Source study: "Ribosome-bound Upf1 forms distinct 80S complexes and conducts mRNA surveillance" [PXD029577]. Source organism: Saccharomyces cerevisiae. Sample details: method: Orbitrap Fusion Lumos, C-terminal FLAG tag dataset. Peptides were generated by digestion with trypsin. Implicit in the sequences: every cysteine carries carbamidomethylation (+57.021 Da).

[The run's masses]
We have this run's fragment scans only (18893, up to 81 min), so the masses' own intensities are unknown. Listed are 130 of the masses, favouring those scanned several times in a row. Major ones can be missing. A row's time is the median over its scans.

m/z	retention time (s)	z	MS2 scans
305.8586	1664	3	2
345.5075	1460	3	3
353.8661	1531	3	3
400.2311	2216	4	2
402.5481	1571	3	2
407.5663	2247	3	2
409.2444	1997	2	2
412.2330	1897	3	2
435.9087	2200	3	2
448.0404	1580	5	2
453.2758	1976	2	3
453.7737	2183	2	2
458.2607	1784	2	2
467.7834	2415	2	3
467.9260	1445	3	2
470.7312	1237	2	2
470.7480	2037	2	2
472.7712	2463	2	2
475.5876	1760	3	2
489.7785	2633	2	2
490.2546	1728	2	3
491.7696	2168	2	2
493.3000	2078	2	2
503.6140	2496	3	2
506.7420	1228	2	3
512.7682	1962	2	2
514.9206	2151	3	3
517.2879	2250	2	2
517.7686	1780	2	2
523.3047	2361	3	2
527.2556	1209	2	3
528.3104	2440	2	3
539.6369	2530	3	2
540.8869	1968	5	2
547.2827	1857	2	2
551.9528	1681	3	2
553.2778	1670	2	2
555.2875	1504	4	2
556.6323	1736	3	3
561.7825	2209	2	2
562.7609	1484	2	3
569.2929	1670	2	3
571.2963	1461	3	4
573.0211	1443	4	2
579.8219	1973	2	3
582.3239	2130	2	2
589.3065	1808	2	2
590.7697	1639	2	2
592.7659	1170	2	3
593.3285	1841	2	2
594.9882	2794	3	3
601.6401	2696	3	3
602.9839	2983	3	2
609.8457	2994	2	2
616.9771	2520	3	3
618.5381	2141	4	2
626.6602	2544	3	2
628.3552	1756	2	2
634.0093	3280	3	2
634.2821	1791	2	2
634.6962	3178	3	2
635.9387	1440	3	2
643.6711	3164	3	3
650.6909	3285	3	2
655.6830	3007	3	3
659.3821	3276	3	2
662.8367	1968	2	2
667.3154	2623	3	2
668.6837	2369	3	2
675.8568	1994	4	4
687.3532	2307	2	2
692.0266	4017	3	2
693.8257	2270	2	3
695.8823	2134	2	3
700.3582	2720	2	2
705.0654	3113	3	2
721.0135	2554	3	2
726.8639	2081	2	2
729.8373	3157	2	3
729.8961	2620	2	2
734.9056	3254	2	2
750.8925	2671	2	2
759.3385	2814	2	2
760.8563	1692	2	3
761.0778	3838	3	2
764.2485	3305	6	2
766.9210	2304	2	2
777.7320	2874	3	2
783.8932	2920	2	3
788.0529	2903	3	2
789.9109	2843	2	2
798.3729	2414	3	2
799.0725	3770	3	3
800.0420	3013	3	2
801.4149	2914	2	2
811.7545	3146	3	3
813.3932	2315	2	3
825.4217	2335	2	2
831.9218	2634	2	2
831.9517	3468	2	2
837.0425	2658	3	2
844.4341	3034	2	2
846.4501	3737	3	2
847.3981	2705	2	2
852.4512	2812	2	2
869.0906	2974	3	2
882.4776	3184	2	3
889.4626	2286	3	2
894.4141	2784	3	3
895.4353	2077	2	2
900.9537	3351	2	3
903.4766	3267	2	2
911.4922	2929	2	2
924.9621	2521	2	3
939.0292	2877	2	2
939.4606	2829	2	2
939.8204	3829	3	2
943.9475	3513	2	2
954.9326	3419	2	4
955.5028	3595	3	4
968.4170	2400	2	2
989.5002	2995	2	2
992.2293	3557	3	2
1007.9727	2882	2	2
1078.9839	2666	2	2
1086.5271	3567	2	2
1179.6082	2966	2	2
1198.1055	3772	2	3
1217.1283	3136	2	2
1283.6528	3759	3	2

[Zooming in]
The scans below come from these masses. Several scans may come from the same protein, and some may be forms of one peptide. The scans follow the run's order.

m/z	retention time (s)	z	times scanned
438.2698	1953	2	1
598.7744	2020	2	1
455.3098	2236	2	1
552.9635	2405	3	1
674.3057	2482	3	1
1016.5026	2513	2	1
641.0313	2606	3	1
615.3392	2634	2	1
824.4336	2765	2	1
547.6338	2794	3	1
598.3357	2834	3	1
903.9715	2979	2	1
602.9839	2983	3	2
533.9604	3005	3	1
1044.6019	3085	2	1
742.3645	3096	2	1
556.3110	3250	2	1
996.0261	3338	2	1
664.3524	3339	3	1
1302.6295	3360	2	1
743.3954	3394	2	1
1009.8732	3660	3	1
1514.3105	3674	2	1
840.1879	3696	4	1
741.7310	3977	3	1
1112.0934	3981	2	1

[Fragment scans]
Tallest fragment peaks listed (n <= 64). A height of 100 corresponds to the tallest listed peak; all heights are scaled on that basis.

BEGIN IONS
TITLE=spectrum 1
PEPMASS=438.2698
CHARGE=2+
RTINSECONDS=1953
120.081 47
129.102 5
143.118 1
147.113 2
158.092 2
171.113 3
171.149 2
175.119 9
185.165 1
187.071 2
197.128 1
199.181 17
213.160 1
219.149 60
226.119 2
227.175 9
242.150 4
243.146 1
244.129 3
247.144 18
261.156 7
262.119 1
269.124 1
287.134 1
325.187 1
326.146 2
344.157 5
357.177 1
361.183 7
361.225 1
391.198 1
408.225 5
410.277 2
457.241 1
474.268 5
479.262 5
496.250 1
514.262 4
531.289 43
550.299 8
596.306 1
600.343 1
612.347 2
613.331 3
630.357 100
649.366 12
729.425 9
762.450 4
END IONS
Fragment assignments:
147.113  y1
261.156  y2
408.225  y3
479.262  y4
550.299  y5
649.366  y6
325.187  y6^2+
762.450  y7
227.175  b2
729.425  b7
129.102  y1-18
243.146  y2-18
244.129  y2-17
391.198  y3-17
199.181  a2
242.150  int. VAA
120.081  imm F
Match: ILVAAFNK
Confidence: 99%

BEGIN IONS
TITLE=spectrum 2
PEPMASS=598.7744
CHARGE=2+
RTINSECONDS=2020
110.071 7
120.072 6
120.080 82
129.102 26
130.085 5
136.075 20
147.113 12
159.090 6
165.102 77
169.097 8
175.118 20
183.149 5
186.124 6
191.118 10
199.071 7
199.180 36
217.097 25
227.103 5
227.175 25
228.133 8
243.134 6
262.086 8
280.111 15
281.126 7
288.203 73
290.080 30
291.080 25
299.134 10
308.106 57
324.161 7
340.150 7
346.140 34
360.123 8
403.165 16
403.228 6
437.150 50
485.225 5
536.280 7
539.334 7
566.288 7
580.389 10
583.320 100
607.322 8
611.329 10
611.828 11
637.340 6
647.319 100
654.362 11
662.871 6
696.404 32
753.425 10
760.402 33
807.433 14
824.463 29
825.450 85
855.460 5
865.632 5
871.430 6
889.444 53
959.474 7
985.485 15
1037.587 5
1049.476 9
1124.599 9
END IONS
Fragment assignments:
175.118  y1
288.203  y2
403.228  y3
647.319  y5
324.161  y5^2+
760.402  y6
889.444  y7
1049.476  y8
308.106  b2
437.150  b3
583.320  y5-64
696.404  y6-64
825.450  y7-64
871.430  y7-18
280.111  a2
360.123  int. PM[Oxidation]D
403.165  int. CEL
120.080  imm F
Match: FCELPM[Oxidation]DLR
Confidence: 99%

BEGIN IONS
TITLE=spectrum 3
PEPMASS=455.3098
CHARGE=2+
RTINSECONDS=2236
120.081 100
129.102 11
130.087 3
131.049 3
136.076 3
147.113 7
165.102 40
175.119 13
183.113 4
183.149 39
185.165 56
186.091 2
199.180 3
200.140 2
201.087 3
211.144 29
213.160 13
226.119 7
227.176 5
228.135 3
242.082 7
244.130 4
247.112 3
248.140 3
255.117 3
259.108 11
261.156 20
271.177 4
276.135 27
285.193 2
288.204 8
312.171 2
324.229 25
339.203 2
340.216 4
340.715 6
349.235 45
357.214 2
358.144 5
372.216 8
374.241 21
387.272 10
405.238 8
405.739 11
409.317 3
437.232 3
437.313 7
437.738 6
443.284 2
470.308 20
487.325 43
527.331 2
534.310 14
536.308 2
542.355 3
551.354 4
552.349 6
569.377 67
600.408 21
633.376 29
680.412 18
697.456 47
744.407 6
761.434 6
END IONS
Fragment assignments:
147.113  y1
261.156  y2
374.241  y3
487.325  y4
600.408  y5
697.456  y6
349.235  y6^2+
213.160  b2
129.102  y1-18
130.087  y1-17
244.130  y2-17
357.214  y3-17
185.165  a2
324.229  int. PII
437.313  int. PIIL
551.354  int. PIILN
Match: LVPIILNK
Confidence: 99%

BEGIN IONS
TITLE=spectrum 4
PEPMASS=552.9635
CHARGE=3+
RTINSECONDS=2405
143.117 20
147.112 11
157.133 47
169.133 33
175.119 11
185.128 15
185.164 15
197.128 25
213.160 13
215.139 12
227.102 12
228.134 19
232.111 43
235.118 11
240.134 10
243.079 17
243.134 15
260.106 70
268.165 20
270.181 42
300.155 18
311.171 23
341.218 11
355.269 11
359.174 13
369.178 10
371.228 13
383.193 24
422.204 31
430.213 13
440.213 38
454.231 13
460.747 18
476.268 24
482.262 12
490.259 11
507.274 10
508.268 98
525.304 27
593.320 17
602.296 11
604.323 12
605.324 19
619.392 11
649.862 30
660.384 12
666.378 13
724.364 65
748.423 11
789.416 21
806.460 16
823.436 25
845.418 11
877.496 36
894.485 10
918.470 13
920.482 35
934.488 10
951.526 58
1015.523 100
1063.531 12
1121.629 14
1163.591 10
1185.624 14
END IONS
Fragment assignments:
147.112  y1
660.384  y5
789.416  y6
918.470  y7
1015.523  y8
508.268  y8^2+
1185.624  y10
593.320  y10^2+
649.862  y11^2+
260.106  b2
359.174  b3
951.526  y8-64
476.268  y8-64^2+
1121.629  y10-64
232.111  a2
268.165  int. GLP
270.181  int. VLG
430.213  int. CVLG
Match: VCVLGLPEELM[Oxidation]RPK
Confidence: 99%

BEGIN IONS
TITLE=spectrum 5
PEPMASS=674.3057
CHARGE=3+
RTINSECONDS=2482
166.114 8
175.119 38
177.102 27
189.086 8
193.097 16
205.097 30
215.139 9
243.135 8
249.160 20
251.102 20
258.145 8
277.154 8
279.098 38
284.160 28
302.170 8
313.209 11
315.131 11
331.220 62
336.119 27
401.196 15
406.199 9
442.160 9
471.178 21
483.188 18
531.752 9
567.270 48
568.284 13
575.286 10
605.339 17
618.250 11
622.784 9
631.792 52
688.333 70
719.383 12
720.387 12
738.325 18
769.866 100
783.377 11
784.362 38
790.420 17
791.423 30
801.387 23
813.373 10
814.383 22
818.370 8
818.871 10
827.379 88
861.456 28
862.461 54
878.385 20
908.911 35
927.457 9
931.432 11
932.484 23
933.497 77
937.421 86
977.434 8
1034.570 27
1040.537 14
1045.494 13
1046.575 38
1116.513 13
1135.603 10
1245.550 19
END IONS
Fragment assignments:
175.119  y1
331.220  y2
166.114  y2^2+
575.286  y4
801.387  y6
401.196  y6^2+
531.752  y8^2+
567.270  y9^2+
631.792  y10^2+
688.333  y11^2+
769.866  y12^2+
827.379  y13^2+
908.911  y14^2+
937.421  y15^2+
205.097  b2
483.188  b4
313.209  y2-18
783.377  y6-18
784.362  y6-17
931.432  y7-17
1116.513  y9-17
1245.550  y10-17
622.784  y10-18^2+
818.370  y13-18^2+
818.871  y13-17^2+
177.102  a2
215.139  int. IE-28
243.135  int. IE
249.160  int. YI-28
251.102  int. YD-28
277.154  int. YI
279.098  int. YD
315.131  int. EAN
336.119  int. GYD
406.199  int. YIE
442.160  int. YDY
Match: FGYDYIEANFPEEDRR
Confidence: 99%
Probably mixed in: TSILAAANPLYGR, 2+, precursor 673.88. Ions: b2 189.086, b3 302.170, y5 605.339, y6 719.383, y7 790.420, y8 861.456

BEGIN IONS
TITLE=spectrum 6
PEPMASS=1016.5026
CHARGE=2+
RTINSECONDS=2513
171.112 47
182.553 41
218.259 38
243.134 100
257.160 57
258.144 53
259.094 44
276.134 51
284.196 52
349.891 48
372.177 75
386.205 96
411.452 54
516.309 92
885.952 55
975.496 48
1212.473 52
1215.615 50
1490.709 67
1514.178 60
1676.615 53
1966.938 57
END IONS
Fragment assignments:
516.309  y4
1490.709  y12
171.112  b2
284.196  b3
257.160  y2-18
258.144  y2-17
386.205  y3-17
Match: GIIEEFQNNNDLELQQK
Confidence: 90%

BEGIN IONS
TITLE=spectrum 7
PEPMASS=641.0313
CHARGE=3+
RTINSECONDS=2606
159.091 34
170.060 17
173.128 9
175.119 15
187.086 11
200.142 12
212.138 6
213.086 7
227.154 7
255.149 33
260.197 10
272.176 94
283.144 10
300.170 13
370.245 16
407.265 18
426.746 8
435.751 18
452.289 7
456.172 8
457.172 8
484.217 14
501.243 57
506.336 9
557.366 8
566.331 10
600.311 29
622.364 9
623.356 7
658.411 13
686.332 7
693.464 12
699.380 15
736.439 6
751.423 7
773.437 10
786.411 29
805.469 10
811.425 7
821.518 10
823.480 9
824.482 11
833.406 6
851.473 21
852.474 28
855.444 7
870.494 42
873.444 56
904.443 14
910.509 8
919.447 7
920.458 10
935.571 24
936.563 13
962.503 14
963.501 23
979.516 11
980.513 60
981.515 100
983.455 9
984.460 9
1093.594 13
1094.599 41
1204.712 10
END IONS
Fragment assignments:
175.119  y1
501.243  y4
600.311  y5
699.380  y6
786.411  y7
873.444  y8
370.245  b3
693.464  b6
821.518  b7
935.571  b8
484.217  y4-17
855.444  y8-18
1204.712  b11-18
452.289  int. LQPL
566.331  int. PLLQN
Match: KLQPLLQNLSSVVPNDR
Confidence: 99%

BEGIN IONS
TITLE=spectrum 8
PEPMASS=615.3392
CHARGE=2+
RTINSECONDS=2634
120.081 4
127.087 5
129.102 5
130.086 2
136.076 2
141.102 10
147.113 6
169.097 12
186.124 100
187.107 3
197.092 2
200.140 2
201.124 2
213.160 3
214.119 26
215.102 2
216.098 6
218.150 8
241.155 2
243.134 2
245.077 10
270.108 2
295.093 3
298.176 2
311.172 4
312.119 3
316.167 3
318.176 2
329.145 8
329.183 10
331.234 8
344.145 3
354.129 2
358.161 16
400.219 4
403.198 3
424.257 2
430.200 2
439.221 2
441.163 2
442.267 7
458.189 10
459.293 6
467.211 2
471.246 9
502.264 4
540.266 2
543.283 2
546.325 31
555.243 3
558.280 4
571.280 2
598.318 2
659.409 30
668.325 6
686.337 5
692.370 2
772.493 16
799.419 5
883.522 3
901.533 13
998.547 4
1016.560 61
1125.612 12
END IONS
Fragment assignments:
147.113  y1
218.150  y2
331.234  y3
459.293  y4
546.325  y5
659.409  y6
772.493  y7
901.533  y8
1016.560  y9
214.119  b2
329.145  b3
458.189  b4
129.102  y1-18
130.086  y1-17
200.140  y2-18
201.124  y2-17
442.267  y4-17
883.522  y8-18
998.547  y9-18
197.092  b2-17
312.119  b3-17
441.163  b4-17
186.124  a2
187.107  int. VD-28
215.102  int. VD
216.098  int. SQ
243.134  int. EI
245.077  int. DE
311.172  int. ISQ-18
329.183  int. ISQ
344.145  int. VDE
358.161  int. DEI
400.219  int. SQIA
471.246  int. DEII
Match: NVDEIISQIAK
Confidence: 99%

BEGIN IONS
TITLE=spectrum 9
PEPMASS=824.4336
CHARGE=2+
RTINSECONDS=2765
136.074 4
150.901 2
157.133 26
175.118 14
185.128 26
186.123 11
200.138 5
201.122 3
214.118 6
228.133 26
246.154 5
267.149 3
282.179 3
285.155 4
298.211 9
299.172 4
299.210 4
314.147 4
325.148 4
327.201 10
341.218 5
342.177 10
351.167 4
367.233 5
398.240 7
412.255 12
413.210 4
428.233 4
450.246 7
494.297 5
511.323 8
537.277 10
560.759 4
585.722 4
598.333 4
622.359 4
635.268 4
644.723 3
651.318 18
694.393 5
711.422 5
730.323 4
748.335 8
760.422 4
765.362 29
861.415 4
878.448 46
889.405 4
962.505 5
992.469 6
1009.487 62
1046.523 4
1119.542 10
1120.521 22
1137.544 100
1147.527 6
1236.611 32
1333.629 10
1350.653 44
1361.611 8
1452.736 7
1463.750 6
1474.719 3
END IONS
Fragment assignments:
175.118  y1
246.154  y2
450.246  y4
537.277  y5
651.318  y6
765.362  y7
878.448  y8
1009.487  y9
1137.544  y10
1236.611  y11
1350.653  y12
1463.750  y13
185.128  b2
298.211  b3
412.255  b4
511.323  b5
748.335  y7-17
861.415  y8-17
992.469  y9-17
1119.542  y10-18
1120.521  y10-17
560.759  y10-17^2+
1333.629  y12-17
494.297  b5-17
622.359  b6-17
157.133  a2
186.123  int. NV-28
200.138  int. IN-28
214.118  int. NV
228.133  int. IN
327.201  int. INV
341.218  int. LIN
342.177  int. NVQ
Match: ALINVQMLNNSGFAR
Confidence: 99%

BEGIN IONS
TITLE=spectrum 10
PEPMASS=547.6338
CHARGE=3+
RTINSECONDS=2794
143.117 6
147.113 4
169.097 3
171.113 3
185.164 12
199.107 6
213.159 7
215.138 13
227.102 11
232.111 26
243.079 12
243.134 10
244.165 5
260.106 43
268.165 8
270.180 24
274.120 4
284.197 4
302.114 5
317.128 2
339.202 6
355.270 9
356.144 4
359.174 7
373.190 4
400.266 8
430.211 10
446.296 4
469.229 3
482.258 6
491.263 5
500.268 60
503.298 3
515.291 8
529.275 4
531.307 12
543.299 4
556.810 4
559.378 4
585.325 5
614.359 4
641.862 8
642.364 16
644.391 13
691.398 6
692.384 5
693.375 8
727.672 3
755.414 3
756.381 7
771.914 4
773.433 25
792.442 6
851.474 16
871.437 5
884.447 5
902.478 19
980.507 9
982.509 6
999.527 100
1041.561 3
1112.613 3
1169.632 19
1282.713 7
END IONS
Compared with scan 4, the neutral mass is about 15.99 Da lighter. Shared peaks include that scan's b2, b3 and y1. Moved by the same mass, divided by the ion's charge: that scan's y5 to 644.391, y6 to 773.433, y7 to 902.478, y8 to 999.527, y8^2+ to 500.268.
Fragment assignments:
147.113  y1
244.165  y2
400.266  y3
531.307  y4
644.391  y5
773.433  y6
902.478  y7
999.527  y8
500.268  y8^2+
1112.613  y9
556.810  y9^2+
1169.632  y10
585.325  y10^2+
1282.713  y11
641.862  y11^2+
691.398  y12^2+
260.106  b2
359.174  b3
529.275  b5
642.364  b6
982.509  y8-17
491.263  y8-18^2+
232.111  a2
143.117  int. LG-28
171.113  int. LG
185.164  int. VL-28
199.107  int. PE-28
213.159  int. VL
215.138  int. EL-28
227.102  int. PE
243.134  int. EL
268.165  int. GLP
270.180  int. VLG
284.197  int. LGL
356.144  int. PEE
373.190  int. CVL
430.211  int. CVLG
469.229  int. LPEE
Match: VCVLGLPEELMRPK
Confidence: 99%

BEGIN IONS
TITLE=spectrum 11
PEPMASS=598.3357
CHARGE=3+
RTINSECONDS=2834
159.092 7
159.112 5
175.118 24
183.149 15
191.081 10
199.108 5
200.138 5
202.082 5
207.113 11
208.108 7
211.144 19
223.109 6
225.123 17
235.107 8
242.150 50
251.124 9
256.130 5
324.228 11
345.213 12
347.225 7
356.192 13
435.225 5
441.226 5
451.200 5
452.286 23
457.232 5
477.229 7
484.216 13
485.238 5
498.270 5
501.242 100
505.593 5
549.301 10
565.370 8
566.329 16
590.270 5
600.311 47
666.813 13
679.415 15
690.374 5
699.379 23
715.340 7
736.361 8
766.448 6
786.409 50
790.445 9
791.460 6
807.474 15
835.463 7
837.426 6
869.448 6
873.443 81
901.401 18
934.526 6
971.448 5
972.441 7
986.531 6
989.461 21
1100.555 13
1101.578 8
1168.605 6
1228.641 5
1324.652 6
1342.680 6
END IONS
Against scan 7, this peptide measures about 128.09 Da lighter. Shared peaks include that scan's y1, y4, y5, y6, y7 and y8. Moved by the same mass: that scan's b6 to 565.370 (b5 here), b8 to 807.474 (b7 here).
Fragment assignments:
175.118  y1
501.242  y4
251.124  y4^2+
600.311  y5
699.379  y6
786.409  y7
873.443  y8
986.531  y9
242.150  b2
452.286  b4
565.370  b5
807.474  b7
484.216  y4-17
225.123  b2-17
790.445  b7-17
183.149  int. PL-28
211.144  int. PL
324.228  int. PLL
356.192  int. LQN
566.329  int. PLLQN
679.415  int. PLLQNL
Match: LQPLLQNLSSVVPNDR
Confidence: 99%

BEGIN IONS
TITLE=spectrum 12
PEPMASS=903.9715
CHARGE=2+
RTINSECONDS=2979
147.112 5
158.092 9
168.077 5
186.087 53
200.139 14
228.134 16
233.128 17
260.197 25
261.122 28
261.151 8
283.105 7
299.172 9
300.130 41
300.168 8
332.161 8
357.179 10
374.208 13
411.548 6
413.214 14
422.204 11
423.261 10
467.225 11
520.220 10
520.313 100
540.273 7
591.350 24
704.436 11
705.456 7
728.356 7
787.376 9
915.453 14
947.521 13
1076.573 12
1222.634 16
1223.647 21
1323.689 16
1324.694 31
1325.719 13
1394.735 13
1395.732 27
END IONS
Fragment assignments:
147.112  y1
260.197  y2
423.261  y3
520.313  y4
591.350  y5
704.436  y6
947.521  y8
1222.634  y10
1323.689  y11
1394.735  y12
186.087  b2
300.130  b3
413.214  b4
168.077  b2-18
283.105  b3-17
467.225  b5-17
158.092  a2
200.139  int. NL-28
228.134  int. NL
233.128  int. PY-28
261.122  int. PY
299.172  int. ANL
332.161  int. APY
357.179  int. NEL
374.208  int. PYI
1223.647  y10 13C
Match: NANLATFQNELAPYIK
Confidence: 99%

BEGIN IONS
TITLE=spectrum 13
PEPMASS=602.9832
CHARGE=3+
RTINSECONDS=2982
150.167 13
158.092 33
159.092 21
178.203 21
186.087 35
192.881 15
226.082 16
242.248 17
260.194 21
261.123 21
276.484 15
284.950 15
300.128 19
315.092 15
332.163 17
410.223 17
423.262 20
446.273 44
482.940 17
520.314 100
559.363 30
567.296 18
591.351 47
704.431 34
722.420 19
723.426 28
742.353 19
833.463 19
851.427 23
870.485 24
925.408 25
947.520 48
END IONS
The same neutral mass as scan 12, at another charge and at about the same time. Recurring here: that scan's b2, b3, y2, y3, y4, y5, y6 and y8.
Fragment assignments:
260.194  y2
423.262  y3
520.314  y4
591.351  y5
704.431  y6
833.463  y7
947.520  y8
186.087  b2
300.128  b3
567.296  b6-18
158.092  a2
261.123  int. PY
332.163  int. APY
Match: NANLATFQNELAPYIK
Confidence: 99%

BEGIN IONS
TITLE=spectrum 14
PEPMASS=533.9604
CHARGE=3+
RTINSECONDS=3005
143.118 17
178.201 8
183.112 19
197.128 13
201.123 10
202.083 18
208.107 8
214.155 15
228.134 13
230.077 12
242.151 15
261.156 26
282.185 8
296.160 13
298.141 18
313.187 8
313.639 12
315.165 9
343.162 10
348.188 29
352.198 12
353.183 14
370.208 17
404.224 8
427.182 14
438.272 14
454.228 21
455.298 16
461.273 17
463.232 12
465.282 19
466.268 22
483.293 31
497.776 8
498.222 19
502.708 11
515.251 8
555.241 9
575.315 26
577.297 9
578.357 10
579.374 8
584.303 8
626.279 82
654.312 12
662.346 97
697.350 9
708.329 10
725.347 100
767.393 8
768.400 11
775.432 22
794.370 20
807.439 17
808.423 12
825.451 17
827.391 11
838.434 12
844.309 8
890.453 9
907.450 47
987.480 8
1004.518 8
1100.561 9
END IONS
Fragment assignments:
261.156  y2
348.188  y3
461.273  y4
575.315  y5
662.346  y6
775.432  y7
890.453  y8
242.151  b2
313.187  b3
370.208  b4
483.293  b5
825.451  b8
987.480  y9-17
1100.561  y10-17
296.160  b3-17
352.198  b4-18
353.183  b4-17
465.282  b5-18
466.268  b5-17
807.439  b8-18
808.423  b8-17
214.155  a2
455.298  a5
183.112  int. LS-18
201.123  int. LS
202.083  int. SN
228.134  int. LN
230.077  int. ND
315.165  int. LSN
343.162  int. LND
Match: QLAGILNDLSNLSNK
Confidence: 99%

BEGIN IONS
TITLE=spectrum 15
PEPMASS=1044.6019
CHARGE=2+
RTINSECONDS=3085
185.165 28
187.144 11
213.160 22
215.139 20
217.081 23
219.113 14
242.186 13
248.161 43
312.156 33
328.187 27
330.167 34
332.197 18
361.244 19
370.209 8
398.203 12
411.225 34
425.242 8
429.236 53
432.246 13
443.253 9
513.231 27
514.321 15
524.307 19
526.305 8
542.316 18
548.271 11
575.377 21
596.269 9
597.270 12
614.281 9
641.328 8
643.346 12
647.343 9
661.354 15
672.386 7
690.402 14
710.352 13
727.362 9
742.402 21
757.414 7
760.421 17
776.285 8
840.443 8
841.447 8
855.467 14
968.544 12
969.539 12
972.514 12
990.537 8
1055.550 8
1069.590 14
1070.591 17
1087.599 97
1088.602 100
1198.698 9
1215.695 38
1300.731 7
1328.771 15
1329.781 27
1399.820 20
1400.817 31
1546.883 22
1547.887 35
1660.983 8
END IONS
Fragment assignments:
248.161  y2
361.244  y3
575.377  y5
690.402  y6
990.537  y9
1087.599  y10
1215.695  y11
1328.771  y12
1399.820  y13
1546.883  y14
213.160  b2
328.187  b3
429.236  b4
542.316  b5
760.421  b7
757.414  b14^2+
672.386  y6-18
1069.590  y10-18
411.225  b4-18
524.307  b5-18
742.402  b7-18
855.467  b16-18^2+
185.165  a2
514.321  a5
187.144  int. TI-28
215.139  int. TI
217.081  int. DT
219.113  int. FA
242.186  int. LK
312.156  int. LDT-18
330.167  int. LDT
332.197  int. IFA
398.203  int. PSNV
443.253  int. LDTI
513.231  int. PSNVD
614.281  int. PSNVDT
1070.591  y10-18 13C
1088.602  y10 13C
1400.817  y13 13C
1547.887  y14 13C
Match: VLDTIFALKPSNVDTLLTK
Confidence: 99%

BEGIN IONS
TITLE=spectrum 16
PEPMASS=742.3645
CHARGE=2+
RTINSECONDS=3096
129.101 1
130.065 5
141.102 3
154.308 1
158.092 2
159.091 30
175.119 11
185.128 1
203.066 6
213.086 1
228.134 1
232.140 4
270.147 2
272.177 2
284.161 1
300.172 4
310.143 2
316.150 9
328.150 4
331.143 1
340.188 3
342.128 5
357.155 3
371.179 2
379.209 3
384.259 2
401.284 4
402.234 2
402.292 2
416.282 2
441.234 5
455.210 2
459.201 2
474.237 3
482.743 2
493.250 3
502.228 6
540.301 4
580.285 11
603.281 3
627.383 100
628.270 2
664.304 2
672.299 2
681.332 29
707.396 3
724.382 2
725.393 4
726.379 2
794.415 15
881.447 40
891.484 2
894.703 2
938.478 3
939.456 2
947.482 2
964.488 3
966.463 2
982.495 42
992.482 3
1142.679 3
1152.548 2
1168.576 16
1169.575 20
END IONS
Fragment assignments:
175.119  y1
232.140  y2
379.209  y3
493.250  y4
580.285  y5
681.332  y6
794.415  y7
881.447  y8
982.495  y9
1168.576  y10
203.066  b2
316.150  b3
502.228  b4
603.281  b5
158.092  y1-17
664.304  y6-17
964.488  y9-18
482.743  y9-18^2+
672.299  b6-18
474.237  a4
272.177  int. IW-28
300.172  int. IW
159.091  imm W
1169.575  y10 13C
Match: SDIWTSITSNFGR
Confidence: 99%

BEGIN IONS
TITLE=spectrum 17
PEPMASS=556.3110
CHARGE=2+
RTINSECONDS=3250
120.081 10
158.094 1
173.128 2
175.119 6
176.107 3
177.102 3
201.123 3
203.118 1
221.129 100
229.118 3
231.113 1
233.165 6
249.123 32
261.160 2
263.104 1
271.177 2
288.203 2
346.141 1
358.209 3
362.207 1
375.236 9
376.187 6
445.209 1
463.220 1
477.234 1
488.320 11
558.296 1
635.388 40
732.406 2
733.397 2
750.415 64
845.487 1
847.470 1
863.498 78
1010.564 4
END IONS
Fragment assignments:
175.119  y1
288.203  y2
375.236  y3
488.320  y4
635.388  y5
750.415  y6
863.498  y7
1010.564  y8
249.123  b2
362.207  b3
477.234  b4
158.094  y1-17
271.177  y2-17
358.209  y3-17
732.406  y6-18
845.487  y7-18
231.113  b2-18
221.129  a2
173.128  int. LS-28
201.123  int. LS
229.118  int. ID
233.165  int. FI-28
261.160  int. FI
263.104  int. DF
376.187  int. FID
463.220  int. DFLS
120.081  imm F
Match: TFIDFLSIR
Confidence: 99%

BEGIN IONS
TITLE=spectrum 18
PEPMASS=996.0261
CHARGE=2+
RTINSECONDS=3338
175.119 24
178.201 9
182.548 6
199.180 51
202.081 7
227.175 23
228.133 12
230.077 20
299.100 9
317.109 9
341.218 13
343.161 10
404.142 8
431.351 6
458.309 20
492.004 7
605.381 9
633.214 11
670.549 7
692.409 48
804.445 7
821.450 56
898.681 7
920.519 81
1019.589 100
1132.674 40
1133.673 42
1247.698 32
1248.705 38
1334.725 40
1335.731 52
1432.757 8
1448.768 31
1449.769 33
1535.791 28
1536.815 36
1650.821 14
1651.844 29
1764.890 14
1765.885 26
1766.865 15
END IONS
Fragment assignments:
175.119  y1
458.309  y4
605.381  y5
692.409  y6
821.450  y7
920.519  y8
1019.589  y9
1132.674  y10
1247.698  y11
1334.725  y12
1448.768  y13
1535.791  y14
1650.821  y15
1764.890  y16
227.175  b2
341.218  b3
199.180  a2
202.081  int. SN
228.133  int. LN
230.077  int. ND
299.100  int. NDS-18
317.109  int. NDS
343.161  int. LND
404.142  int. DSNS
1133.673  y10 13C
1248.705  y11 13C
1335.731  y12 13C
1449.769  y13 13C
1765.885  y16 13C
Match: LLNDSNSDIVVESFGLLR
Confidence: 99%

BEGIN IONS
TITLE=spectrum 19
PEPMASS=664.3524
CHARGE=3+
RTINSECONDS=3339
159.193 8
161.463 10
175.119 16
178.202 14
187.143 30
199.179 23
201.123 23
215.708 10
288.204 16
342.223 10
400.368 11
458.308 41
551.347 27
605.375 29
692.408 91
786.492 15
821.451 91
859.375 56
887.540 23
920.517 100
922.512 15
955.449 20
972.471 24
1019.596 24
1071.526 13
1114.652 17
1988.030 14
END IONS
Same neutral mass as scan 18, at another charge and at about the same time. The peaks in common include scan 18's y1, y4, y5, y6, y7, y8 and y9.
Fragment assignments:
175.119  y1
288.204  y2
458.308  y4
605.375  y5
692.408  y6
821.451  y7
920.517  y8
1019.596  y9
859.375  b8
972.471  b9
1071.526  b10
1114.652  y10-18
955.449  b9-17
199.179  a2
Match: LLNDSNSDIVVESFGLLR
Confidence: 99%

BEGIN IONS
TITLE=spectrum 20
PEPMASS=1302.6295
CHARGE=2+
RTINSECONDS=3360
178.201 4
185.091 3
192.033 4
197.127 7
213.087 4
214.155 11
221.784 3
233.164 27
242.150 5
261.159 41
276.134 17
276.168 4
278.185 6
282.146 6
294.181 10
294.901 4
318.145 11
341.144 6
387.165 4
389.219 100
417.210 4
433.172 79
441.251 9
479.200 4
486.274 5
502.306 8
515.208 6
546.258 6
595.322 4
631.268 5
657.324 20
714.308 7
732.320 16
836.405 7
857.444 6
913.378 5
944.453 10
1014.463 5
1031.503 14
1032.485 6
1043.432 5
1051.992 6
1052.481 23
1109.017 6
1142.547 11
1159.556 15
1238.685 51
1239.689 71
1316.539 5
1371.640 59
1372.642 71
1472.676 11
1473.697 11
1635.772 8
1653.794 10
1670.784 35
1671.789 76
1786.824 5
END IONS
Fragment assignments:
294.181  y2
441.251  y3
657.324  y5
857.444  y7
1159.556  y10
1371.640  y12
1472.676  y13
1670.784  y15
1051.992  y19^2+
261.159  b2
389.219  b3
502.306  b4
1031.503  b9
276.168  y2-18
1014.463  y9-17
1142.547  y10-17
1653.794  y15-17
233.164  a2
318.145  int. PGY
341.144  int. PDQ
433.172  int. PGYD
515.208  int. PDQSS
631.268  int. PGYDPT
1372.642  y12 13C
Match: LFQIPGYDPTTPDQSSSISEFFK
Confidence: 99%

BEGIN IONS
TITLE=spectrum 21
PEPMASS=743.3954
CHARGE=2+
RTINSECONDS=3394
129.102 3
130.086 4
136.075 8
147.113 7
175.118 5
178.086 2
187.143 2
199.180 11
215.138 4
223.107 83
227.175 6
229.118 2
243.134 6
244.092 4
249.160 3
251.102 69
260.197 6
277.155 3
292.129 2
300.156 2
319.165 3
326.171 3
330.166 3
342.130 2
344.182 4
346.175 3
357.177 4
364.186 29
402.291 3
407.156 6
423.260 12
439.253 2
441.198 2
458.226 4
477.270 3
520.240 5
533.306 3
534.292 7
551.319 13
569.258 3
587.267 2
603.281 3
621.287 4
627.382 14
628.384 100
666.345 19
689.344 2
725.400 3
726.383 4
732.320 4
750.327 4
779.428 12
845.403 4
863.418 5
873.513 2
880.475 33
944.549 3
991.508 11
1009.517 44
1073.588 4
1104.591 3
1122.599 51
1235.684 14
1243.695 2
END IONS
Fragment assignments:
147.113  y1
260.197  y2
423.260  y3
551.319  y4
666.345  y5
779.428  y6
880.475  y7
1009.517  y8
1122.599  y9
1235.684  y10
251.102  b2
364.186  b3
477.270  b4
129.102  y1-18
130.086  y1-17
533.306  y4-18
534.292  y4-17
991.508  y8-18
1104.591  y9-18
346.175  b3-18
689.344  b6-18
223.107  a2
187.143  int. TI-28
199.180  int. IL-28
215.138  int. TI
227.175  int. IL
229.118  int. ID
243.134  int. LE
244.092  int. DQ
249.160  int. YI-28
277.155  int. YI
292.129  int. QY
326.171  int. LET-18
330.166  int. TID
344.182  int. LET
357.177  int. IDQ
407.156  int. DQY
458.226  int. TIDQ
520.240  int. IDQY
136.075  imm Y
Match: SYILETIDQYLK
Confidence: 99%

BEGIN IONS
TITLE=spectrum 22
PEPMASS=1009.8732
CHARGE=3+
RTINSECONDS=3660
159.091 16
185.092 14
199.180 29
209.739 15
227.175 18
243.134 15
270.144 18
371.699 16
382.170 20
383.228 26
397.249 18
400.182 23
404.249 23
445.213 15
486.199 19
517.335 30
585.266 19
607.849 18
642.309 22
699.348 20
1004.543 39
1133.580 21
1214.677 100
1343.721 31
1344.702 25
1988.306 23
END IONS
Fragment assignments:
404.249  y4
517.335  y5
1004.543  y9
1214.677  y11
607.849  y11^2+
1343.721  y12
227.175  b2
199.180  a2
185.092  int. PS
243.134  int. IE
400.182  int. PSSQ
486.199  int. PLCD
585.266  int. PLCDV
642.309  int. PSSQIE
159.091  imm W
Match: LITSVVSTGQWPSSQIEPLCDVLLGVTK
Confidence: 60%
Alternative assignments: other (prob. 40%)

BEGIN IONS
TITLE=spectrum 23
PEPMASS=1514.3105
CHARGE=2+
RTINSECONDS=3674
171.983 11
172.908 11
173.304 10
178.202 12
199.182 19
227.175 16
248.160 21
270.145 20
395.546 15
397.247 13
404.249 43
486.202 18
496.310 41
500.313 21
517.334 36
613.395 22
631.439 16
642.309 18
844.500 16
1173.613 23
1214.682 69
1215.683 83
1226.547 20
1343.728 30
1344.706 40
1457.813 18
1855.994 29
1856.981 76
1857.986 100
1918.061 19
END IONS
Fragment assignments:
248.160  y2
404.249  y4
517.334  y5
1214.682  y11
1343.728  y12
1855.994  y17
227.175  b2
613.395  b6
500.313  y5-17
397.247  b4-18
496.310  b5-18
199.182  a2
486.202  int. PLCD
642.309  int. PSSQIE
1215.683  y11 13C
Match: LITSVVSTGQWPSSQIEPLCDVLLGVTK
Confidence: 90%

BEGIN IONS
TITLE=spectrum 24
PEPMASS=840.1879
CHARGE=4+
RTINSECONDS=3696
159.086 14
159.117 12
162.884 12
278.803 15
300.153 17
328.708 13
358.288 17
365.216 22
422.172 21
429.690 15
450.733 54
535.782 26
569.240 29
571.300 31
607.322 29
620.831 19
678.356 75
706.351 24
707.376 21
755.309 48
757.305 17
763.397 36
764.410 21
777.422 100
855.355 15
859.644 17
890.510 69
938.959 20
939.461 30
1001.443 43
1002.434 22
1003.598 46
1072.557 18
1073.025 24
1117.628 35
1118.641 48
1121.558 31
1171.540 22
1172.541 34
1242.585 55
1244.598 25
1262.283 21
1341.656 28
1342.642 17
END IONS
Fragment assignments:
422.172  y3
569.240  y4
755.309  y6
1001.443  y8
1171.540  y10
1242.585  y11
1341.656  y12
938.959  y17^2+
300.153  b3
607.322  b6
678.356  b7
777.422  b8
890.510  b9
1003.598  b10
1117.628  b11
939.461  y17^2+ 13C
Match: ALDAVHAVLLNPPVAPTAEHVAAVFVADFCDK
Confidence: 90%

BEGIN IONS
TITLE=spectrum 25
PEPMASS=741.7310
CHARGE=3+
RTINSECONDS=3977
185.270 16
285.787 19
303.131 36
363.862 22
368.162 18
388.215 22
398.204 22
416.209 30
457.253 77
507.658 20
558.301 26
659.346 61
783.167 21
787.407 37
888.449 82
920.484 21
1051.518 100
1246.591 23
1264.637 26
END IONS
Fragment assignments:
457.253  y4
558.301  y5
659.346  y6
787.407  y7
888.449  y8
1051.518  y9
1264.637  y11
303.131  b3
398.204  b4-18
Match: STNLLAVLFNVYTQTTPNAR
Confidence: 90%

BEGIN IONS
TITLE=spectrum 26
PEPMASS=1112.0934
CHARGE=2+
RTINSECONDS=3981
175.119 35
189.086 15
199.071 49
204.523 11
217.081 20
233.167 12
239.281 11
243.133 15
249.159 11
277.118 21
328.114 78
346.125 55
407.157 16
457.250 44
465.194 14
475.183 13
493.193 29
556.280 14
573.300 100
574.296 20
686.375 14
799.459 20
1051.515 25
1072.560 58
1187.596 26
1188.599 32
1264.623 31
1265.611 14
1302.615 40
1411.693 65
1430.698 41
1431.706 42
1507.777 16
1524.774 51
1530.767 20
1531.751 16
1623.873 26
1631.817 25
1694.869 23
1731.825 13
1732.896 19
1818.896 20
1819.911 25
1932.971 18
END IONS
The same neutral mass as scan 25, at another charge and at about the same time. Recurring here: scan 25's y4, y9 and y11.
Fragment assignments:
175.119  y1
457.250  y4
1051.515  y9
1264.623  y11
1411.693  y12
1524.774  y13
1694.869  y15
189.086  b2
Match: STNLLAVLFNVYTQTTPNAR
Confidence: 90%
Probably mixed in: DTEFIELYENFLSTTVKDDGSELLPVSDR, 3+, precursor 1111.54. Ions: b2 217.081, b3 346.125, b4 493.193, y5 573.300, y6 686.375, y7 799.459, y10 1072.560, y12 1302.615, y13 1430.698, y17 1818.896

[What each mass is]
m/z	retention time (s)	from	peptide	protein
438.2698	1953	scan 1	ILVAAFNK	RRP12
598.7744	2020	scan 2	FCELPM[Oxidation]DLR	RRP12
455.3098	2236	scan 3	LVPIILNK	SYO1
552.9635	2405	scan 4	VCVLGLPEELM[Oxidation]RPK	RRP12
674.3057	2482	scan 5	FGYDYIEANFPEEDRR	RRP12
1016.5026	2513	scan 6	GIIEEFQNNNDLELQQK	SYO1
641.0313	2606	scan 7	KLQPLLQNLSSVVPNDR	SYO1
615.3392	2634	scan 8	NVDEIISQIAK	RRP12
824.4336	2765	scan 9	ALINVQMLNNSGFAR	SYO1
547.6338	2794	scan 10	VCVLGLPEELMRPK	RRP12
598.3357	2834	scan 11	LQPLLQNLSSVVPNDR	SYO1
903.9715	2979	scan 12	NANLATFQNELAPYIK	RRP12
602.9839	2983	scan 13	NANLATFQNELAPYIK	RRP12
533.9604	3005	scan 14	QLAGILNDLSNLSNK	RRP12
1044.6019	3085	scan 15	VLDTIFALKPSNVDTLLTK	RRP12
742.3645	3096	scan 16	SDIWTSITSNFGR	SYO1
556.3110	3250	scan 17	TFIDFLSIR	RRP12
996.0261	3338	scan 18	LLNDSNSDIVVESFGLLR	SYO1
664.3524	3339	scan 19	LLNDSNSDIVVESFGLLR	SYO1
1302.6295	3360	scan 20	LFQIPGYDPTTPDQSSSISEFFK	RRP12
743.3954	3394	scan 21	SYILETIDQYLK	RRP12
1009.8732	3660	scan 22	LITSVVSTGQWPSSQIEPLCDVLLGVTK (uncertain)	RRP12, if the peptide is right
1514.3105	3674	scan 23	LITSVVSTGQWPSSQIEPLCDVLLGVTK	RRP12
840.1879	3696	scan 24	ALDAVHAVLLNPPVAPTAEHVAAVFVADFCDK	RRP12
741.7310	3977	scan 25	STNLLAVLFNVYTQTTPNAR	RRP12
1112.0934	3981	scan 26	STNLLAVLFNVYTQTTPNAR	RRP12

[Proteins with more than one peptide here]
- Scans 1, 2, 4, 5, 8, 10, 12, 13, 14, 15, 17, 20, 21, 23, 24, 25 and 26: 14 peptides of Ribosomal RNA-processing protein 12 (RRP12, Q12754). These scans cover residues 179-225, 246-273, 311-329, 406-425, 436-443, 523-538, 571-579, 649-680, 865-887, 952-965 and 999-1014 of its 1228 residues. Scan 22 may belong here too.
- Scans 3, 6, 7, 9, 11, 16, 18 and 19: 7 peptides of Synchronized import protein 1 (SYO1, Q07395). These scans cover residues 36-52, 77-102, 119-131 and 469-500 of its 620 residues.